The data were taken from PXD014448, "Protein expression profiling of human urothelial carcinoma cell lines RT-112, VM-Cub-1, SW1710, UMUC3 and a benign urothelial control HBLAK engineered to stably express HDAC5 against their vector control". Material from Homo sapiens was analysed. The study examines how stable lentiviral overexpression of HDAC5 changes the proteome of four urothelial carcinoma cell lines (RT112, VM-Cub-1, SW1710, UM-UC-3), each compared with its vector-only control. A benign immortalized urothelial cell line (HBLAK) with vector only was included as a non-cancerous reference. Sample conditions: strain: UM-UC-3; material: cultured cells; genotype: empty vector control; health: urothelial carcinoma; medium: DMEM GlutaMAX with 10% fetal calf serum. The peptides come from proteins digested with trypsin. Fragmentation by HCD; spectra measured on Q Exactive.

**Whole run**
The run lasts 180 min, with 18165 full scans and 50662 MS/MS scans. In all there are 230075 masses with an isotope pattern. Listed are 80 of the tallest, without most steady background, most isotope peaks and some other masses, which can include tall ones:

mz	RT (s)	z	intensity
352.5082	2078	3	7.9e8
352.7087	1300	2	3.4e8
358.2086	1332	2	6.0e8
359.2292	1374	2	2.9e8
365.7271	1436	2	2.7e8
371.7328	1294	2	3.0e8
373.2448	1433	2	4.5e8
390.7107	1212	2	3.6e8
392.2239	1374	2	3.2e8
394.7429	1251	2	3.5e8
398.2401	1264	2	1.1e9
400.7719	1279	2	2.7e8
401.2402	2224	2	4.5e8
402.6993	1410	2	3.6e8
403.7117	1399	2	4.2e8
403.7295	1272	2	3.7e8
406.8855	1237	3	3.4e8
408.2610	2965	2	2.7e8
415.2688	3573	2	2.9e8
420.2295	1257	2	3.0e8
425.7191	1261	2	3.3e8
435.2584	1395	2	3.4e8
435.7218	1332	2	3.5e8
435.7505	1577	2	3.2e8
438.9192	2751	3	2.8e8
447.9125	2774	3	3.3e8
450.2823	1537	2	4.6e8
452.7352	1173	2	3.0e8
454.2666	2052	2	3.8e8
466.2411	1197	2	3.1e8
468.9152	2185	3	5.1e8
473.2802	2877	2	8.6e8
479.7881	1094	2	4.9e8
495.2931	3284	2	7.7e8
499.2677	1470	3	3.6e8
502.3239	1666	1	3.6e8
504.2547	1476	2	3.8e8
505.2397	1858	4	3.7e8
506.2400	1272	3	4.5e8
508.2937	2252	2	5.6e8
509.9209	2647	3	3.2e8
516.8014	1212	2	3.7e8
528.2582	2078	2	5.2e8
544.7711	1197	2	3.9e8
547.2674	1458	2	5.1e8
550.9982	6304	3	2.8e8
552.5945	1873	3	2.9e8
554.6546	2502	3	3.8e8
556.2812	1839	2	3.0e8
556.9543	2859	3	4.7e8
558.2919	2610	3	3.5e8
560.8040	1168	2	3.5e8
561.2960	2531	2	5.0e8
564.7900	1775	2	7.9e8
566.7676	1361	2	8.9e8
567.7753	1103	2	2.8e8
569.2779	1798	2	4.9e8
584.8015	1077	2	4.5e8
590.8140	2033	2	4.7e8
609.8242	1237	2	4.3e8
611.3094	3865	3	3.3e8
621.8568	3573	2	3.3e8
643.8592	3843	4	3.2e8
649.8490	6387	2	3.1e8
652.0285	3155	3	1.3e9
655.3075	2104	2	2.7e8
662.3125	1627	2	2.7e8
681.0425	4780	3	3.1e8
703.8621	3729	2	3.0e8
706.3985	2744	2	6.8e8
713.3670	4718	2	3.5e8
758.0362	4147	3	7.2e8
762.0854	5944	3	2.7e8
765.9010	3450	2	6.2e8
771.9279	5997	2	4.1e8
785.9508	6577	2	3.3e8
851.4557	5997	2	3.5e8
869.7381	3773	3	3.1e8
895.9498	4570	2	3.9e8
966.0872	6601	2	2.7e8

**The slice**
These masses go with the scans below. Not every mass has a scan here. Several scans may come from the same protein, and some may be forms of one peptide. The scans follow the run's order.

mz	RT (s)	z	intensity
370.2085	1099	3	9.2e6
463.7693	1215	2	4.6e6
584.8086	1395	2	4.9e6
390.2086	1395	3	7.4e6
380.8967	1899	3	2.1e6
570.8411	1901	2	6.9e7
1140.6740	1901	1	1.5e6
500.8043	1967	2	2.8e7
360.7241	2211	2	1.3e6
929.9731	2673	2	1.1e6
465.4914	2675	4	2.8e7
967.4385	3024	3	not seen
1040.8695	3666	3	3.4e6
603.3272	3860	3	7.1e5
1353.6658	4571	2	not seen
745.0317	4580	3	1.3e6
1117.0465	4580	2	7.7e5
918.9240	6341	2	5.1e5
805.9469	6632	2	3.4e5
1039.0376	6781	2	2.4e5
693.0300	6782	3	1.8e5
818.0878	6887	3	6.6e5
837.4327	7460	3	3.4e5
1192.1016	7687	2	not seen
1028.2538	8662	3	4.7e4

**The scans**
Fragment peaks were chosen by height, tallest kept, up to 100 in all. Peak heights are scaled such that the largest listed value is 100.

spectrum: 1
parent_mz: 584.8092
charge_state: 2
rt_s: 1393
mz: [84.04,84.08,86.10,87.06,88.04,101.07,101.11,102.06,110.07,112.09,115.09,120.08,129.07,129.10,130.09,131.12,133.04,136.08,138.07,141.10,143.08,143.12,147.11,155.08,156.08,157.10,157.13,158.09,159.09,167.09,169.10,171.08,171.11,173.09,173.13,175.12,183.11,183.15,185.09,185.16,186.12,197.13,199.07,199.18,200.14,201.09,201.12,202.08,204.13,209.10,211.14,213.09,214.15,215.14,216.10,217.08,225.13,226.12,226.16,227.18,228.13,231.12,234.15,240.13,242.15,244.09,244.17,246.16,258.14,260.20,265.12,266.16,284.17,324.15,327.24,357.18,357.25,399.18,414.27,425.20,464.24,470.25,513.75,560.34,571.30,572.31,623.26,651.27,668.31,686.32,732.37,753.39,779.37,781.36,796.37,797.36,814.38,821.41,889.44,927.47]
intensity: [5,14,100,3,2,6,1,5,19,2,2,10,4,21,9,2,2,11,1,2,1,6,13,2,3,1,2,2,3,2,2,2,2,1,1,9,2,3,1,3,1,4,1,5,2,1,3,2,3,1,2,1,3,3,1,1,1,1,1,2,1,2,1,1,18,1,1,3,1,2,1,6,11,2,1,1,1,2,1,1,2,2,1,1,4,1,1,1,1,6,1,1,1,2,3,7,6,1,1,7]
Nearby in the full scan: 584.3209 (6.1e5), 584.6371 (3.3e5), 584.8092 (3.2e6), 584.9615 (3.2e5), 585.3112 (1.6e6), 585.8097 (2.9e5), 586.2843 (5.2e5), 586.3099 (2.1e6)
Hits:
* AGIIQDTWHK | almost certain
From: Ribosome-binding protein 1 (RRBP1, Q9P2E9)
Interpreted peaks: 147.11 y1, 284.17 y2, 470.25 y3, 571.30 y4, 686.32 y5, 814.38 y6, 927.47 y7, 464.24 y7^2, 129.07 b2, 242.15 b3, 129.10 y1-H2O, 130.09 y1-NH3, 266.16 y2-H2O, 668.31 y5-H2O, 796.37 y6-H2O, 797.36 y6-NH3, 399.18 y6-NH3^2, 101.07 a2, 214.15 a3, 143.12 GI-CO internal, 171.11 GI internal, 199.07 DT-H2O internal, 199.18 II-CO internal, 216.10 QD-CO internal, 217.08 DT internal, 227.18 II internal, 244.09 QD internal, 324.15 WH internal, 84.04 immonium Q-NH3, 84.08 immonium K-NH3, 86.10 immonium L/I, 88.04 immonium D, 101.11 immonium K, 110.07 immonium H, 159.09 immonium W

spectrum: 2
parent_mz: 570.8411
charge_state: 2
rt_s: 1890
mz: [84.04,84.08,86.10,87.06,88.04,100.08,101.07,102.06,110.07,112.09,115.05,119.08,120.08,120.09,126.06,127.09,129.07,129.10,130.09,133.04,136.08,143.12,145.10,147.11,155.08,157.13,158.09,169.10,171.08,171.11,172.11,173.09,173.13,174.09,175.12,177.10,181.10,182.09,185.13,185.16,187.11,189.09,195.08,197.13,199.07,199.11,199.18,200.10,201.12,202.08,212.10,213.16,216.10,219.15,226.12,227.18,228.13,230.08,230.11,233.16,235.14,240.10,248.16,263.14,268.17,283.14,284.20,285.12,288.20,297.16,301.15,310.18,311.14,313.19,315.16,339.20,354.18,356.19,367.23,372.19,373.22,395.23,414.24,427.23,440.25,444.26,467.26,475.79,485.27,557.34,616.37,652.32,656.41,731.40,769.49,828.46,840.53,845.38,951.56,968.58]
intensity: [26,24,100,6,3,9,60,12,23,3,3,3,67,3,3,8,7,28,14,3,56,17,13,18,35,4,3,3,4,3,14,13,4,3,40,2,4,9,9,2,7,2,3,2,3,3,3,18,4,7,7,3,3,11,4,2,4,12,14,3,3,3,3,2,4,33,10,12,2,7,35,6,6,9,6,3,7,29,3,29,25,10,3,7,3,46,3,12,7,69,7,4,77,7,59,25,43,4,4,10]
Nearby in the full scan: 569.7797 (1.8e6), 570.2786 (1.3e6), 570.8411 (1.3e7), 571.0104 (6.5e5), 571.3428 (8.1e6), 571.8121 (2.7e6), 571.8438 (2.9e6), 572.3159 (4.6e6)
Hits:
* ATQALVLAPTR | almost certain
From: Eukaryotic initiation factor 4A-I (EIF4A1, P60842)
Interpreted peaks: 175.12 y1, 373.22 y3, 444.26 y4, 557.34 y5, 656.41 y6, 769.49 y7, 840.53 y8, 968.58 y9, 173.09 b2, 301.15 b3, 372.19 b4, 485.27 b5, 158.09 y1-NH3, 356.19 y3-NH3, 427.23 y4-NH3, 951.56 y9-NH3, 475.79 y9-H2O^2, 155.08 b2-H2O, 283.14 b3-H2O, 354.18 b4-H2O, 467.26 b5-H2O, 145.10 a2, 157.13 AL-CO internal, 169.10 AP internal, 171.11 PT-CO internal, 172.11 QA-CO internal, 181.10 PT-H2O internal, 185.13 AL internal, 185.16 LV-CO internal, 199.11 PT internal, 200.10 QA internal, 212.10 TQ-H2O internal, 213.16 LV internal, 230.11 TQ internal, 284.20 ALV internal, 313.19 QAL internal, 414.24 TQAL internal, 84.04 immonium Q-NH3, 86.10 immonium L/I, 101.07 immonium Q, 112.09 immonium R-NH3

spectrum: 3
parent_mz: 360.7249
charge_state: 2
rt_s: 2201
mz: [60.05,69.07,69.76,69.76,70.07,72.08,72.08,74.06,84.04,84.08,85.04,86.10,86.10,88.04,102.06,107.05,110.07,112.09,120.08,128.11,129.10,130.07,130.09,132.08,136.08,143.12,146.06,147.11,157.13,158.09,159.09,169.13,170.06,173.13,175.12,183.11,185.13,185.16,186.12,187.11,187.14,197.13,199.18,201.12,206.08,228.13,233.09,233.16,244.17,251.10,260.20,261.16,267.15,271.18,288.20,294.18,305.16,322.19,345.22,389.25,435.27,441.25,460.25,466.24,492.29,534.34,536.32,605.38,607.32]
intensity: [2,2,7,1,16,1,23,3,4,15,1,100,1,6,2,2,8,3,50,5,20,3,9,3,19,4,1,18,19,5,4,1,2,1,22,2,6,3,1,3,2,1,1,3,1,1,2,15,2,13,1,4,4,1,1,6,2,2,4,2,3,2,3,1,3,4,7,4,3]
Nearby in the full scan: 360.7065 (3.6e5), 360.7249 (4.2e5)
Hits:
* KAVAFGK | more likely than not
From: Pleckstrin homology domain-containing family A member 6 (PLEKHA6, Q9Y2H5), if the peptide is right
Interpreted peaks: 147.11 y1, 261.16 y5^2, 129.10 y1-H2O, 130.09 y1-NH3, 186.12 y2-H2O, 187.11 y2-NH3, 183.11 b2-NH3, 72.08 immonium V, 84.08 immonium K-NH3, 120.08 immonium F

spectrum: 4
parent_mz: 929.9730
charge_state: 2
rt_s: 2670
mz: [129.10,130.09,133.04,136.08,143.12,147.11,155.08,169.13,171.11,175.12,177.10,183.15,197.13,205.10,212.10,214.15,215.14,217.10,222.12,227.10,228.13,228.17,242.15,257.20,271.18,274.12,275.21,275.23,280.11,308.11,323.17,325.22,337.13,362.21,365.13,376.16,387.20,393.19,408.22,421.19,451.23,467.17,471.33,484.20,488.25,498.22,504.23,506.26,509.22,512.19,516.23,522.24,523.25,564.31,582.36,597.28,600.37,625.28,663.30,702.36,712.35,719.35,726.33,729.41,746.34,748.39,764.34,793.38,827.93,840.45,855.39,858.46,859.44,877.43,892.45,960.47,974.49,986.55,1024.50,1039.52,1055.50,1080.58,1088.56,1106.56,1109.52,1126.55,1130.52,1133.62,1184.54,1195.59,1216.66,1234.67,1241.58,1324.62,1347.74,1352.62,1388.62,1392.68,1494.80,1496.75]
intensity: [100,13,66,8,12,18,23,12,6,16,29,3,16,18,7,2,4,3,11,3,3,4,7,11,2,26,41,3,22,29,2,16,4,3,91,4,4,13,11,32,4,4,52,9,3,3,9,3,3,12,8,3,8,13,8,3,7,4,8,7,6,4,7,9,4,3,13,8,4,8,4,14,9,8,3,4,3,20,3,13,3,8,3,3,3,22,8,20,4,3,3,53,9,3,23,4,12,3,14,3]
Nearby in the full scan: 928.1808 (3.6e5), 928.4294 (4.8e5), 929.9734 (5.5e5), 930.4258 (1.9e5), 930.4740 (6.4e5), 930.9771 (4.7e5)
Hits:
* GFC[+57.0215]FITFKEEEPVKK | almost certain
From: Heterogeneous nuclear ribonucleoprotein D0 (HNRNPD, Q14103)
Interpreted peaks: 147.11 y1, 275.21 y2, 471.33 y4, 600.37 y5, 729.41 y6, 858.46 y7, 986.55 y8, 1133.62 y9, 1234.67 y10, 1347.74 y11, 1494.80 y12, 827.93 y13^2, 205.10 b2, 365.13 b3, 512.19 b4, 625.28 b5, 726.33 b6, 1130.52 b9, 1388.62 b11, 129.10 y1-H2O, 130.09 y1-NH3, 257.20 y2-H2O, 582.36 y5-H2O, 840.45 y7-H2O, 1216.66 y10-H2O, 892.45 y14-H2O^2, 855.39 b7-H2O, 1241.58 b10-H2O, 177.10 a2, 337.13 a3, 484.20 a4, 597.28 a5, 169.13 PV-CO internal, 197.13 PV internal, 215.14 IT internal, 227.10 EP internal, 228.17 VK internal, 280.11 FC[+57.0215]-CO internal, 308.11 FC[+57.0215] internal, 325.22 PVK internal, 362.21 FIT internal, 421.19 C[+57.0215]FI internal, 506.26 TFKE internal, 522.24 C[+57.0215]FIT internal, 133.04 immonium C(cam)

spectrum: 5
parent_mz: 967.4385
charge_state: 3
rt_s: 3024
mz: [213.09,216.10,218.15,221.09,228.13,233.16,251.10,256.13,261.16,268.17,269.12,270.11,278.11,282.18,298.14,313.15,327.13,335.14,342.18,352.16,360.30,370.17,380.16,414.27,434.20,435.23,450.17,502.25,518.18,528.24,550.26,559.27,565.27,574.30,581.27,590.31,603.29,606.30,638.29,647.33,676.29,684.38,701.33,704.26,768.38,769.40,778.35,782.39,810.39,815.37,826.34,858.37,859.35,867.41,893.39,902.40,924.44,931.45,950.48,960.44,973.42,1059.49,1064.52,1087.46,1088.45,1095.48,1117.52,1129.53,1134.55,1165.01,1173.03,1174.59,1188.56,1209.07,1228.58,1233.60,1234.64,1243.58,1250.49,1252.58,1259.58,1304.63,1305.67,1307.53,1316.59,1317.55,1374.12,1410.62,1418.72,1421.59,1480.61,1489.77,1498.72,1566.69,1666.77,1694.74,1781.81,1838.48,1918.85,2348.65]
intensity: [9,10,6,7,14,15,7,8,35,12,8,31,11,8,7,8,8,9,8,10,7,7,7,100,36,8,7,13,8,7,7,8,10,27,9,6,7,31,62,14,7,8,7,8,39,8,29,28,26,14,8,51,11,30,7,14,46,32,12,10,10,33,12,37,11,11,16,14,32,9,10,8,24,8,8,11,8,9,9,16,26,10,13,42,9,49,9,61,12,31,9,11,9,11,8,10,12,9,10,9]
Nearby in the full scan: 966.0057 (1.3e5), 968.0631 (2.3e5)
Hits:
* GPN[+0.9840]GASAGVAAQHSQC[+57.0215]FAAWYGHC[+57.0215]PGLK | highly likely
From: Pyruvate dehydrogenase E1 component subunit beta, mitochondrial (PDHB, P11177)
Interpreted peaks: 414.27 y4, 574.30 y5, 768.38 y7, 931.45 y8, 1117.52 y9, 559.27 y9^2, 1188.56 y10, 1259.58 y11, 1566.69 y13, 1694.74 y14, 1781.81 y15, 1918.85 y16, 1059.49 y18^2, 1173.03 y21^2, 270.11 b3, 327.13 b4, 1095.48 b22^2, 1243.58 y23-NH3^2, 380.16 b5-H2O, 1316.59 b15-H2O, 216.10 GAS internal, 228.13 AGV internal, 268.17 PGL internal, 518.18 YGHC[+57.0215] internal

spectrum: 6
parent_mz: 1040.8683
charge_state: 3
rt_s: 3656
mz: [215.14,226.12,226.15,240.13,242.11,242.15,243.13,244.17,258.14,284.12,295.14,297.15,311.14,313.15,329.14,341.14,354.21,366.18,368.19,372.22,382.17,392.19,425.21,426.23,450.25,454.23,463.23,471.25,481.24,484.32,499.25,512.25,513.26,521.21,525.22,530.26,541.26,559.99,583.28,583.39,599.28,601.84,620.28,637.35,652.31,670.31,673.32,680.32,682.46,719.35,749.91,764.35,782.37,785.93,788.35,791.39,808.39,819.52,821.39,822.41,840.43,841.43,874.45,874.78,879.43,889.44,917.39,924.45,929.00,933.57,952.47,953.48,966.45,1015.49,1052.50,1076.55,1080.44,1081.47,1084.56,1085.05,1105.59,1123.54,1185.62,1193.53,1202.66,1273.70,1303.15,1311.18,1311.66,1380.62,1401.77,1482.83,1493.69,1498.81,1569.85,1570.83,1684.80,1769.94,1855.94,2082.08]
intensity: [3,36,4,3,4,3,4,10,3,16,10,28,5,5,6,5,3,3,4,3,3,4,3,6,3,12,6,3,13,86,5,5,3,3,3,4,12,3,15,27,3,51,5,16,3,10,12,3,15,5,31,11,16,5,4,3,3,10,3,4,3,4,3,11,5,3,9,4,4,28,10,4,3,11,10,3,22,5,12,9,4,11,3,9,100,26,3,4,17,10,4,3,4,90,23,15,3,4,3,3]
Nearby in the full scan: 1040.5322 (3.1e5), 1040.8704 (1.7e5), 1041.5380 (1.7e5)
Hits:
* VASGPSPGEGISPQSAQAPQAPGDNHVVPVLR as its M+1 isotope | about even
* VASGPSPGEGISPQSAQ[+0.9840]APQAPGDNHVVPVLR | less likely
The 1 Da shift has two readings: isotope or deamidation.
From: Major vault protein (MVP, Q14764)
Interpreted peaks (top candidate): 484.32 y4, 583.39 y5, 682.46 y6, 819.52 y7, 933.57 y8, 1202.66 y11, 601.84 y11^2, 1273.70 y12, 637.35 y12^2, 1401.77 y13, 1498.81 y14, 749.91 y14^2, 1569.85 y15, 1084.56 y21^2, 1311.18 y26^2, 258.14 b3, 499.25 b6, 782.37 b9, 952.47 b11, 240.13 b3-H2O, 297.15 b4-H2O, 481.24 b6-H2O, 764.35 b9-H2O, 821.39 b10-H2O, 226.12 PQ internal, 242.11 SGP internal, 284.12 PGE internal, 295.14 SPQ-H2O internal, 313.15 SPQ internal, 329.14 SGPS internal, 341.14 PGEG internal, 368.19 AQAP internal, 426.23 ISPQ internal, 454.23 PGEGI internal, 512.25 PQSAQ internal, 521.21 PGDNH internal, 541.26 PGEGIS internal, 583.28 PQSAQA internal, 620.28 PGDNHV internal

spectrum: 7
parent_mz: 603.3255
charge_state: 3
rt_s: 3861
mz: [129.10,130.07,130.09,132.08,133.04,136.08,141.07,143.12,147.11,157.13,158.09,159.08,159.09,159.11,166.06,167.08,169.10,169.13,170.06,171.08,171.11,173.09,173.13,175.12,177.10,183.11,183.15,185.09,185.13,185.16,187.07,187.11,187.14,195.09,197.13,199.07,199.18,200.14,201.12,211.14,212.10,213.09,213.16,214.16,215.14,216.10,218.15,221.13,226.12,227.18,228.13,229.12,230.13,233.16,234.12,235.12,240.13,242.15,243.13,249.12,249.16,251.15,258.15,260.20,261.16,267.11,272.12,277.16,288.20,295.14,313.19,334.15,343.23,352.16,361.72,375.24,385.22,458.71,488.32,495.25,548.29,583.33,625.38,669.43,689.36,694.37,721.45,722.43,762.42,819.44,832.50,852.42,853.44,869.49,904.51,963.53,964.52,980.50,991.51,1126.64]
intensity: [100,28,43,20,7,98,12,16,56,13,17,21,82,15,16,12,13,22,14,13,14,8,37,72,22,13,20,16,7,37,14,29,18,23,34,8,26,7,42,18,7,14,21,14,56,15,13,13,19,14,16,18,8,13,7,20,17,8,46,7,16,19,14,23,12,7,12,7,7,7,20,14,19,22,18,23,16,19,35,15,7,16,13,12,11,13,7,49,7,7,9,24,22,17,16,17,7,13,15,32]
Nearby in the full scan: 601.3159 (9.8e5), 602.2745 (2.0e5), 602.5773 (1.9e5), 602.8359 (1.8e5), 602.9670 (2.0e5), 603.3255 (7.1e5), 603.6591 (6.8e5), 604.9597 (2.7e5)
Hits:
* WASSLHGSLFPHLSLR | almost certain
From: Aladin (AAAS, Q9NRG9)
Interpreted peaks: 175.12 y1, 288.20 y2, 375.24 y3, 488.32 y4, 625.38 y5, 313.19 y5^2, 722.43 y6, 361.72 y6^2, 869.49 y7, 1126.64 y10, 158.09 y1-NH3, 230.13 a2, 159.09 immonium W

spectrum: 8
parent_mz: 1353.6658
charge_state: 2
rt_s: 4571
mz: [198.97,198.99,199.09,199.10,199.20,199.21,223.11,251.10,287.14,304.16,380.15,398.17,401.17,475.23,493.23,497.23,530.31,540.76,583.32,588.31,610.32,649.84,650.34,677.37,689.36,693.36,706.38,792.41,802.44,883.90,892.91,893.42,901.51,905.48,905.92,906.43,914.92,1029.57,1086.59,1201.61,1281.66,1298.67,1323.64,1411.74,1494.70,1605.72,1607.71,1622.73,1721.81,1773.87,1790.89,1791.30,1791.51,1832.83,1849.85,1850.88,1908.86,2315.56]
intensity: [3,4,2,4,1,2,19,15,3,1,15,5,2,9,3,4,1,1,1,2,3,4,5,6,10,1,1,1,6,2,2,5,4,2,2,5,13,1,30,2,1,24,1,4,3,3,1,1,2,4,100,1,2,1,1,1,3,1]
Hits:
* IGVGGGAASSVQVQGDNTSDLDFGAVQR as its M+1 isotope | highly likely
From: Phosphoribosylformylglycinamidine synthase (PFAS, O15067)
Interpreted peaks: 530.31 y5, 677.37 y6, 792.41 y7, 905.48 y8, 1494.70 y14, 1622.73 y15, 1721.81 y16, 1849.85 y17, 583.32 b8, 1605.72 y15-NH3, 1832.83 y17-NH3

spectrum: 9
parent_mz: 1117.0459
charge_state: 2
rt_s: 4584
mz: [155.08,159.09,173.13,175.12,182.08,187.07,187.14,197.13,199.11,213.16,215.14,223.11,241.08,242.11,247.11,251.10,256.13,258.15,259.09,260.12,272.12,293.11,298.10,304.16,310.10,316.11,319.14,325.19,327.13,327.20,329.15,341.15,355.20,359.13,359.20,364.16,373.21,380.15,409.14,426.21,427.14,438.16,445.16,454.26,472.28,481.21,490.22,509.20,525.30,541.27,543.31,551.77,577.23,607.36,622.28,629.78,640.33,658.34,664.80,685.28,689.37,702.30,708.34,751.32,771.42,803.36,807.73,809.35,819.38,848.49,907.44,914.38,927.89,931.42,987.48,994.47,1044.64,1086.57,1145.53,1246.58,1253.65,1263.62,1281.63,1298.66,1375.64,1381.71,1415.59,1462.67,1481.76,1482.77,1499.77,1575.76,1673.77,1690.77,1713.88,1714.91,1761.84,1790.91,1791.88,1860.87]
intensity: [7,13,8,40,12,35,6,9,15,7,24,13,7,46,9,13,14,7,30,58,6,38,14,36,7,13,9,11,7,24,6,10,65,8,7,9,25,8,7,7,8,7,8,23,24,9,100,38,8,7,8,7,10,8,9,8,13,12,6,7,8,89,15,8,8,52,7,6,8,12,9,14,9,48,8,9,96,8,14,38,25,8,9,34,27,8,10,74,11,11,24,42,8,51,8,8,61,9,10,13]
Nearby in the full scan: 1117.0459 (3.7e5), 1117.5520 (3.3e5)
Hits:
* SATIVADLSETTIQTPDGEER | almost certain
From: Aladin (AAAS, Q9NRG9)
Interpreted peaks: 175.12 y1, 304.16 y2, 490.22 y4, 702.30 y6, 803.36 y7, 931.42 y8, 1145.53 y10, 1246.58 y11, 1375.64 y12, 1462.67 y13, 1575.76 y14, 1690.77 y15, 1761.84 y16, 1860.87 y17, 260.12 b3, 373.21 b4, 472.28 b5, 543.31 b6, 658.34 b7, 771.42 b8, 987.48 b10, 685.28 y6-NH3, 914.38 y8-NH3, 1673.77 y15-NH3, 242.11 b3-H2O, 355.20 b4-H2O, 454.26 b5-H2O, 525.30 b6-H2O, 640.33 b7-H2O, 187.07 AD internal, 187.14 TI-CO internal, 197.13 TI-H2O internal, 199.11 TP internal, 213.16 IV internal, 215.14 TI internal, 241.08 EE-H2O internal, 259.09 EE internal, 298.10 GEE-H2O internal, 316.11 GEE internal

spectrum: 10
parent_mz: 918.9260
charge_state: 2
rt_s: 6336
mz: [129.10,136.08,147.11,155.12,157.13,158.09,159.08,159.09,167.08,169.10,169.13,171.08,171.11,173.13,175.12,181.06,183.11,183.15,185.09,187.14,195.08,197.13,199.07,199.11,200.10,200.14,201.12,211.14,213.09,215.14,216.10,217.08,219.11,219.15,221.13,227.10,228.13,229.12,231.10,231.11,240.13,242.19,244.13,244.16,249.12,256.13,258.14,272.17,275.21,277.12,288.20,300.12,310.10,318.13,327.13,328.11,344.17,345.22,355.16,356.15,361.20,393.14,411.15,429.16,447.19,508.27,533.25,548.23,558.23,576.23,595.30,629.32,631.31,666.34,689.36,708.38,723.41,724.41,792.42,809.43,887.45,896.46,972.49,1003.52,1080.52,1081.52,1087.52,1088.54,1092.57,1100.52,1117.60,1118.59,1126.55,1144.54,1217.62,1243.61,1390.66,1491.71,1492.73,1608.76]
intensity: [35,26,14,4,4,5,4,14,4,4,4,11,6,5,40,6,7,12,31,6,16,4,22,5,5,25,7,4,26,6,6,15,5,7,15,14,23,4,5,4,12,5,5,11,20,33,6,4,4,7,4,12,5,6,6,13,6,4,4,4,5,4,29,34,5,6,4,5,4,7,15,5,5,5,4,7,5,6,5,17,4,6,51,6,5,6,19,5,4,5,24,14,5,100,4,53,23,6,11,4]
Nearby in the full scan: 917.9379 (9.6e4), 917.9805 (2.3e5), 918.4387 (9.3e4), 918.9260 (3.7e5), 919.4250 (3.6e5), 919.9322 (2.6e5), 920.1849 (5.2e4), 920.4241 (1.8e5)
Hits:
* ESETFVGDYTLSFWR | almost certain
From: 1-phosphatidylinositol 4,5-bisphosphate phosphodiesterase gamma-1 (PLCG1, P19174)
Interpreted peaks: 175.12 y1, 361.20 y2, 508.27 y3, 595.30 y4, 708.38 y5, 809.43 y6, 972.49 y7, 1087.52 y8, 1144.54 y9, 1243.61 y10, 1390.66 y11, 217.08 b2, 158.09 y1-NH3, 344.17 y2-NH3, 199.07 b2-H2O, 328.11 b3-H2O, 429.16 b4-H2O, 576.23 b5-H2O, 318.13 a3, 173.13 LS-CO internal, 183.11 LS-H2O internal, 187.14 TL-CO internal, 197.13 TL-H2O internal, 201.12 LS internal, 213.09 ET-H2O internal, 215.14 TL internal, 221.13 TF-CO internal, 231.10 ET internal, 249.12 TF internal, 136.08 immonium Y, 159.09 immonium W

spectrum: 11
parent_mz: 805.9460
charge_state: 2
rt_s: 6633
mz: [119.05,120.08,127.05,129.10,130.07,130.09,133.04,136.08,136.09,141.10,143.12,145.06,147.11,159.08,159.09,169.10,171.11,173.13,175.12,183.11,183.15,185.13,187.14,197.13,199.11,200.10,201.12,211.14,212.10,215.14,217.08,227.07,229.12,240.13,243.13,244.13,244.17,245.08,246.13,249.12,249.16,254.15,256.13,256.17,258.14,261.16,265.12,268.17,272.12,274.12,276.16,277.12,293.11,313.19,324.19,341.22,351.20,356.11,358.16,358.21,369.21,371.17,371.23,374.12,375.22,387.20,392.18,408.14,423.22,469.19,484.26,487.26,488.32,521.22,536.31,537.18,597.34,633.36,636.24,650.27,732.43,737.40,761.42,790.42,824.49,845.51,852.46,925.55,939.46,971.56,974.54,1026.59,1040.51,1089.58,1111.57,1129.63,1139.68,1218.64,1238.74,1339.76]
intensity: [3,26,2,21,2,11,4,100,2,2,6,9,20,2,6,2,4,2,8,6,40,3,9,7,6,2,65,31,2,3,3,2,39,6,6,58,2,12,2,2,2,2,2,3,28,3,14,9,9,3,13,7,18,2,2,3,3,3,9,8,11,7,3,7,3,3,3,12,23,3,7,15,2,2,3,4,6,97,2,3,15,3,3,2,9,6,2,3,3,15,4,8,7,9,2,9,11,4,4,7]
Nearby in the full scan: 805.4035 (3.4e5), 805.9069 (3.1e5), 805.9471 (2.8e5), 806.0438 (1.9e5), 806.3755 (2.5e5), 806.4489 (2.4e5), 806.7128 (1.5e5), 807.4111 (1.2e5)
Hits:
* [+57.0215]-DVPLGTPLC[+57.0215]IIVEK | more likely than not
From: Dihydrolipoyllysine-residue acetyltransferase component of pyruvate dehydrogenase complex, mitochondrial (DLAT, P10515), if the peptide is right
Interpreted peaks: 147.11 y1, 276.16 y2, 375.22 y3, 488.32 y4, 761.42 y6, 971.56 y8, 1129.63 y10, 1339.76 y12, 272.12 b2, 129.10 y1-H2O, 130.09 y1-NH3, 258.14 y2-H2O, 1218.64 b11-H2O, 145.06 a1, 244.13 a2, 133.04 immonium C(cam)

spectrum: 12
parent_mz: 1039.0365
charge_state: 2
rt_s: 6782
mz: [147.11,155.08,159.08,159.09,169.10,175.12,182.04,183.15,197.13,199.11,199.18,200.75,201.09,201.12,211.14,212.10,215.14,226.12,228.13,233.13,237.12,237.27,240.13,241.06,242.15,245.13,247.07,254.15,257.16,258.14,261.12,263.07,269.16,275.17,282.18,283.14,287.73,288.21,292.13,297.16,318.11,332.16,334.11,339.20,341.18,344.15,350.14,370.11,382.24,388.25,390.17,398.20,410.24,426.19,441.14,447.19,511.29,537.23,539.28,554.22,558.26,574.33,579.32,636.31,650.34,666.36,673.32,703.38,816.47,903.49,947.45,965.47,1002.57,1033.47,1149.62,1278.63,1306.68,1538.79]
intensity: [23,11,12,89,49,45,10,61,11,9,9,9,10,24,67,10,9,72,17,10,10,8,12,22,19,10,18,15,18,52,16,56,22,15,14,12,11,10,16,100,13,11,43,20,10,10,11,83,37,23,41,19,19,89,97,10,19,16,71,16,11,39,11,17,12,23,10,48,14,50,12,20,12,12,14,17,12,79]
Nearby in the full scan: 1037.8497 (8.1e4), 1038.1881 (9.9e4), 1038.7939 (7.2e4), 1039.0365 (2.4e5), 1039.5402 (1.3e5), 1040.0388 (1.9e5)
Hits:
* LPAGAEPYEFVSLEWLQK | almost certain
From: Ubiquitin carboxyl-terminal hydrolase 48 (USP48, Q86UV5)
Interpreted peaks: 147.11 y1, 275.17 y2, 388.25 y3, 574.33 y4, 703.38 y5, 816.47 y6, 903.49 y7, 1002.57 y8, 1149.62 y9, 1538.79 y12, 211.14 b2, 282.18 b3, 339.20 b4, 410.24 b5, 539.28 b6, 257.16 y2-H2O, 258.14 y2-NH3, 183.15 a2, 382.24 a5, 511.29 a6, 226.12 PAG internal, 297.16 PAGA internal, 390.17 EPY internal, 426.19 PAGAE internal, 537.23 PYEF internal, 159.09 immonium W

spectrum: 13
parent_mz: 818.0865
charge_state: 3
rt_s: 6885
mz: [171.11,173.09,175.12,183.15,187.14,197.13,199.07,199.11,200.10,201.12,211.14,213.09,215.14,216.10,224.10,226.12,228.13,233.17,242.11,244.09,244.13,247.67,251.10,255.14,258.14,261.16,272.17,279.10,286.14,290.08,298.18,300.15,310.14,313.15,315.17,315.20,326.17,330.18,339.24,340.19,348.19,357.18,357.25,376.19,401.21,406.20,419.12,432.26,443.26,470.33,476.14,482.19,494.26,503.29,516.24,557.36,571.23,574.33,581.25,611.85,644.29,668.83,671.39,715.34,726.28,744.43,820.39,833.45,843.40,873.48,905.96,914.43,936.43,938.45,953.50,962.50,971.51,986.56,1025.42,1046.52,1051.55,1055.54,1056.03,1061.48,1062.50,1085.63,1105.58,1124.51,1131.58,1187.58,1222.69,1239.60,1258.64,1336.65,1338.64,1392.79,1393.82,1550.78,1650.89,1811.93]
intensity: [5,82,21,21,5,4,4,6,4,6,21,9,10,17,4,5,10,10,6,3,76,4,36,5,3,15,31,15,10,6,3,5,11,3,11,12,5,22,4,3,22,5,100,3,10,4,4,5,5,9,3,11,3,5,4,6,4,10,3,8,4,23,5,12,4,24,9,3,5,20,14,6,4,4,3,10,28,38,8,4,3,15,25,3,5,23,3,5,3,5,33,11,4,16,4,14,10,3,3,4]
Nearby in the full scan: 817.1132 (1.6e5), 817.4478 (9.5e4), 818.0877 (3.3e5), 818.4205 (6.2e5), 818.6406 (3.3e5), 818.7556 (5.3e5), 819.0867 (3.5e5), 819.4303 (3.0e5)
Hits:
* TAAVGEIC[+57.0215]EEGLHVLEGLAASGLR | almost certain
From: tRNA (guanine(26)-N(2))-dimethyltransferase (TRMT1, Q9NXH9)
Interpreted peaks: 175.12 y1, 432.26 y4, 503.29 y5, 574.33 y6, 744.43 y8, 873.48 y9, 986.56 y10, 1085.63 y11, 1222.69 y12, 611.85 y12^2, 1392.79 y14, 1650.89 y16, 905.96 y17^2, 962.50 y18^2, 1055.54 y20^2, 173.09 b2, 244.13 b3, 953.50 y18-H2O^2, 1046.52 y20-H2O^2, 1131.58 y22-H2O^2, 226.12 b3-H2O, 216.10 ASG internal, 228.13 AVG internal, 258.14 SGL internal, 286.14 VGE internal, 300.15 GEI internal, 419.12 C[+57.0215]EE internal, 1056.03 y20^2 M+1

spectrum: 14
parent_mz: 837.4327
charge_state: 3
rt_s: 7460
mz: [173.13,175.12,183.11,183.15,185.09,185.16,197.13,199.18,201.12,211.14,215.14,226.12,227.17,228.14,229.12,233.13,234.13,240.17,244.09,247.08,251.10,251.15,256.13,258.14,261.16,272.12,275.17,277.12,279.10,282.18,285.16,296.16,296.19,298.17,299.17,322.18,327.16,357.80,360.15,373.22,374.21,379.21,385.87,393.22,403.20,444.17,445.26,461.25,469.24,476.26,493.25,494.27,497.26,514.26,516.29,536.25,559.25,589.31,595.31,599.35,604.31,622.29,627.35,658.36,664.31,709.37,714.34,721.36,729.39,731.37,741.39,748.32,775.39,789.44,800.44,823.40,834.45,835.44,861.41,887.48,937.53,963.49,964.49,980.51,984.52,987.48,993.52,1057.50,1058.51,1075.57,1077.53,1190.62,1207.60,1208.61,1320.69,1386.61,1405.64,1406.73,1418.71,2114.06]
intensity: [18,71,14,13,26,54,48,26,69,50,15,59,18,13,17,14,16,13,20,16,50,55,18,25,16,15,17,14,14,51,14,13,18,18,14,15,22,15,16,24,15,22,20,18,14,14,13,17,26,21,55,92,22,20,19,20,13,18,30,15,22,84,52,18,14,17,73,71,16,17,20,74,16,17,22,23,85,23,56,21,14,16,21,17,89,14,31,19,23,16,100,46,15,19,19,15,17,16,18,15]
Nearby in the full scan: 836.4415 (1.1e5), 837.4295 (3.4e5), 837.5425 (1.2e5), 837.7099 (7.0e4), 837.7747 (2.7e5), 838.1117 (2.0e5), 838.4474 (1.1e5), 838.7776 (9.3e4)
Hits:
* LHAATPPTFGVDLINELVENFGR | highly likely
From: Serine/threonine-protein phosphatase 4 regulatory subunit 1 (PPP4R1, Q8TF05)
Interpreted peaks: 175.12 y1, 379.21 y3, 493.25 y4, 622.29 y5, 721.36 y6, 834.45 y7, 963.49 y8, 1077.53 y9, 1190.62 y10, 1418.71 y12, 251.15 b2, 322.18 b3, 393.22 b4, 494.27 b5, 296.16 b6^2, 789.44 b8, 993.52 b10, 497.26 b10^2, 1207.60 b12, 604.31 b12^2, 1320.69 b13, 476.26 b5-H2O, 595.31 b12-H2O^2, 2114.06 b20-H2O, 1208.61 b12 M+1

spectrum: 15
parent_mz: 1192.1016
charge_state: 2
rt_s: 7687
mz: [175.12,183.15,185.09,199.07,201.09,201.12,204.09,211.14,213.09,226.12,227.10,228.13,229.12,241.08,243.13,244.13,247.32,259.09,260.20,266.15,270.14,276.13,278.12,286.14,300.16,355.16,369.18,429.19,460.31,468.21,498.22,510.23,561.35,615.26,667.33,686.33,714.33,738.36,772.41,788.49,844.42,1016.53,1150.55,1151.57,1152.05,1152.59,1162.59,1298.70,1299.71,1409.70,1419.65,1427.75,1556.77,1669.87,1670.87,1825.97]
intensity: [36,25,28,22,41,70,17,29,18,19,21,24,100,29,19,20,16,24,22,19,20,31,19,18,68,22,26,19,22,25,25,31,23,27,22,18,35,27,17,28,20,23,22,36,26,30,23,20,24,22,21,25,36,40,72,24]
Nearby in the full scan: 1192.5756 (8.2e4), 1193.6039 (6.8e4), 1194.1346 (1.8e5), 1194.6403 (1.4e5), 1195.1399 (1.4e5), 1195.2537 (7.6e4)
Hits:
* DLAEEGVLEEAEFYNITSLIK | almost certain
From: BTB/POZ domain-containing protein KCTD5 (KCTD5, Q9NXV2)
Interpreted peaks: 260.20 y2, 460.31 y4, 561.35 y5, 788.49 y7, 1298.70 y11, 1427.75 y12, 1556.77 y13, 1669.87 y14, 1825.97 y16, 229.12 b2, 300.16 b3, 429.19 b4, 615.26 b6, 714.33 b7, 201.12 a2, 686.33 a7, 286.14 EGV internal, 1670.87 y14 M+1

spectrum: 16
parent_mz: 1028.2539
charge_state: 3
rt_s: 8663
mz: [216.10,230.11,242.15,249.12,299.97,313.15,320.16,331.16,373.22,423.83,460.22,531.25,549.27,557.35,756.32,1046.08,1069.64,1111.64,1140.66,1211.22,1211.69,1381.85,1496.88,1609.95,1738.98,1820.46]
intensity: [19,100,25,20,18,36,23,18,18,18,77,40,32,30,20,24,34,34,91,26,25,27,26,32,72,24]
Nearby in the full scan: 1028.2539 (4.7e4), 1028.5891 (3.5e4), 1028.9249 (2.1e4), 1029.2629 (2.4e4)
Hits:
* [+57.0215]-TATFAISILQQIELDLKATQALVLAPTR | less likely
From: Eukaryotic initiation factor 4A-I (EIF4A1, P60842), if the peptide is right
Interpreted peaks: 373.22 y3, 557.35 y5, 1069.64 y10, 1140.66 y11, 1381.85 y13, 1496.88 y14, 1609.95 y15, 1738.98 y16, 1211.22 y22^2, 230.11 b2, 331.16 b3, 549.27 b5, 1046.08 y19-NH3^2, 313.15 b3-H2O, 460.22 b4-H2O, 531.25 b5-H2O, 242.15 LQ internal, 249.12 TF internal, 320.16 ATF internal

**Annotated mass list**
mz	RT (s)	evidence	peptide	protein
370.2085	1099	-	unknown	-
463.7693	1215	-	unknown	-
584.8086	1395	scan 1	AGIIQDTWHK	RRBP1
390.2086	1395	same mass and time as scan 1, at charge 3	AGIIQDTWHK	RRBP1
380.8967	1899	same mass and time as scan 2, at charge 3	ATQALVLAPTR	EIF4A1
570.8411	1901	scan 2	ATQALVLAPTR	EIF4A1
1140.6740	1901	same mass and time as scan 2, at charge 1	ATQALVLAPTR	EIF4A1
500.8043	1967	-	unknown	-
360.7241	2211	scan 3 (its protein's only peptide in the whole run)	KAVAFGK (uncertain)	PLEKHA6, if the peptide is right (rests on one peptide)
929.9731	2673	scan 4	GFC[+57.0215]FITFKEEEPVKK	HNRNPD
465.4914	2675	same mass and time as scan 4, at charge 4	GFC[+57.0215]FITFKEEEPVKK	HNRNPD
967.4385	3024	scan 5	GPN[+0.9840]GASAGVAAQHSQC[+57.0215]FAAWYGHC[+57.0215]PGLK	PDHB
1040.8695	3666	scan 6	VASGPSPGEGISPQSAQAPQAPGDNHVVPVLR as its M+1 isotope (uncertain)	MVP
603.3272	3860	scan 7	WASSLHGSLFPHLSLR	AAAS
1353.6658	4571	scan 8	IGVGGGAASSVQVQGDNTSDLDFGAVQR as its M+1 isotope	PFAS
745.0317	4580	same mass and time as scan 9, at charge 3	SATIVADLSETTIQTPDGEER	AAAS
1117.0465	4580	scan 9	SATIVADLSETTIQTPDGEER	AAAS
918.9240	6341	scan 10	ESETFVGDYTLSFWR	PLCG1
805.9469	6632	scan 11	[+57.0215]-DVPLGTPLC[+57.0215]IIVEK (uncertain)	DLAT, if the peptide is right
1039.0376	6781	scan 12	LPAGAEPYEFVSLEWLQK	USP48
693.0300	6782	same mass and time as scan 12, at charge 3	LPAGAEPYEFVSLEWLQK	USP48
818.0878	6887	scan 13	TAAVGEIC[+57.0215]EEGLHVLEGLAASGLR	TRMT1
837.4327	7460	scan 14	LHAATPPTFGVDLINELVENFGR	PPP4R1
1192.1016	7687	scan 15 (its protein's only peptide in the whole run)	DLAEEGVLEEAEFYNITSLIK	KCTD5 (rests on one peptide)
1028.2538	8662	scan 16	[+57.0215]-TATFAISILQQIELDLKATQALVLAPTR (only a guess)	EIF4A1, if the peptide is right

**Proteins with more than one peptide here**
- Scans 7 and 9: 2 peptides of Aladin (AAAS, Q9NRG9). These scans cover residues 120-135 and 374-394 of its 546 residues.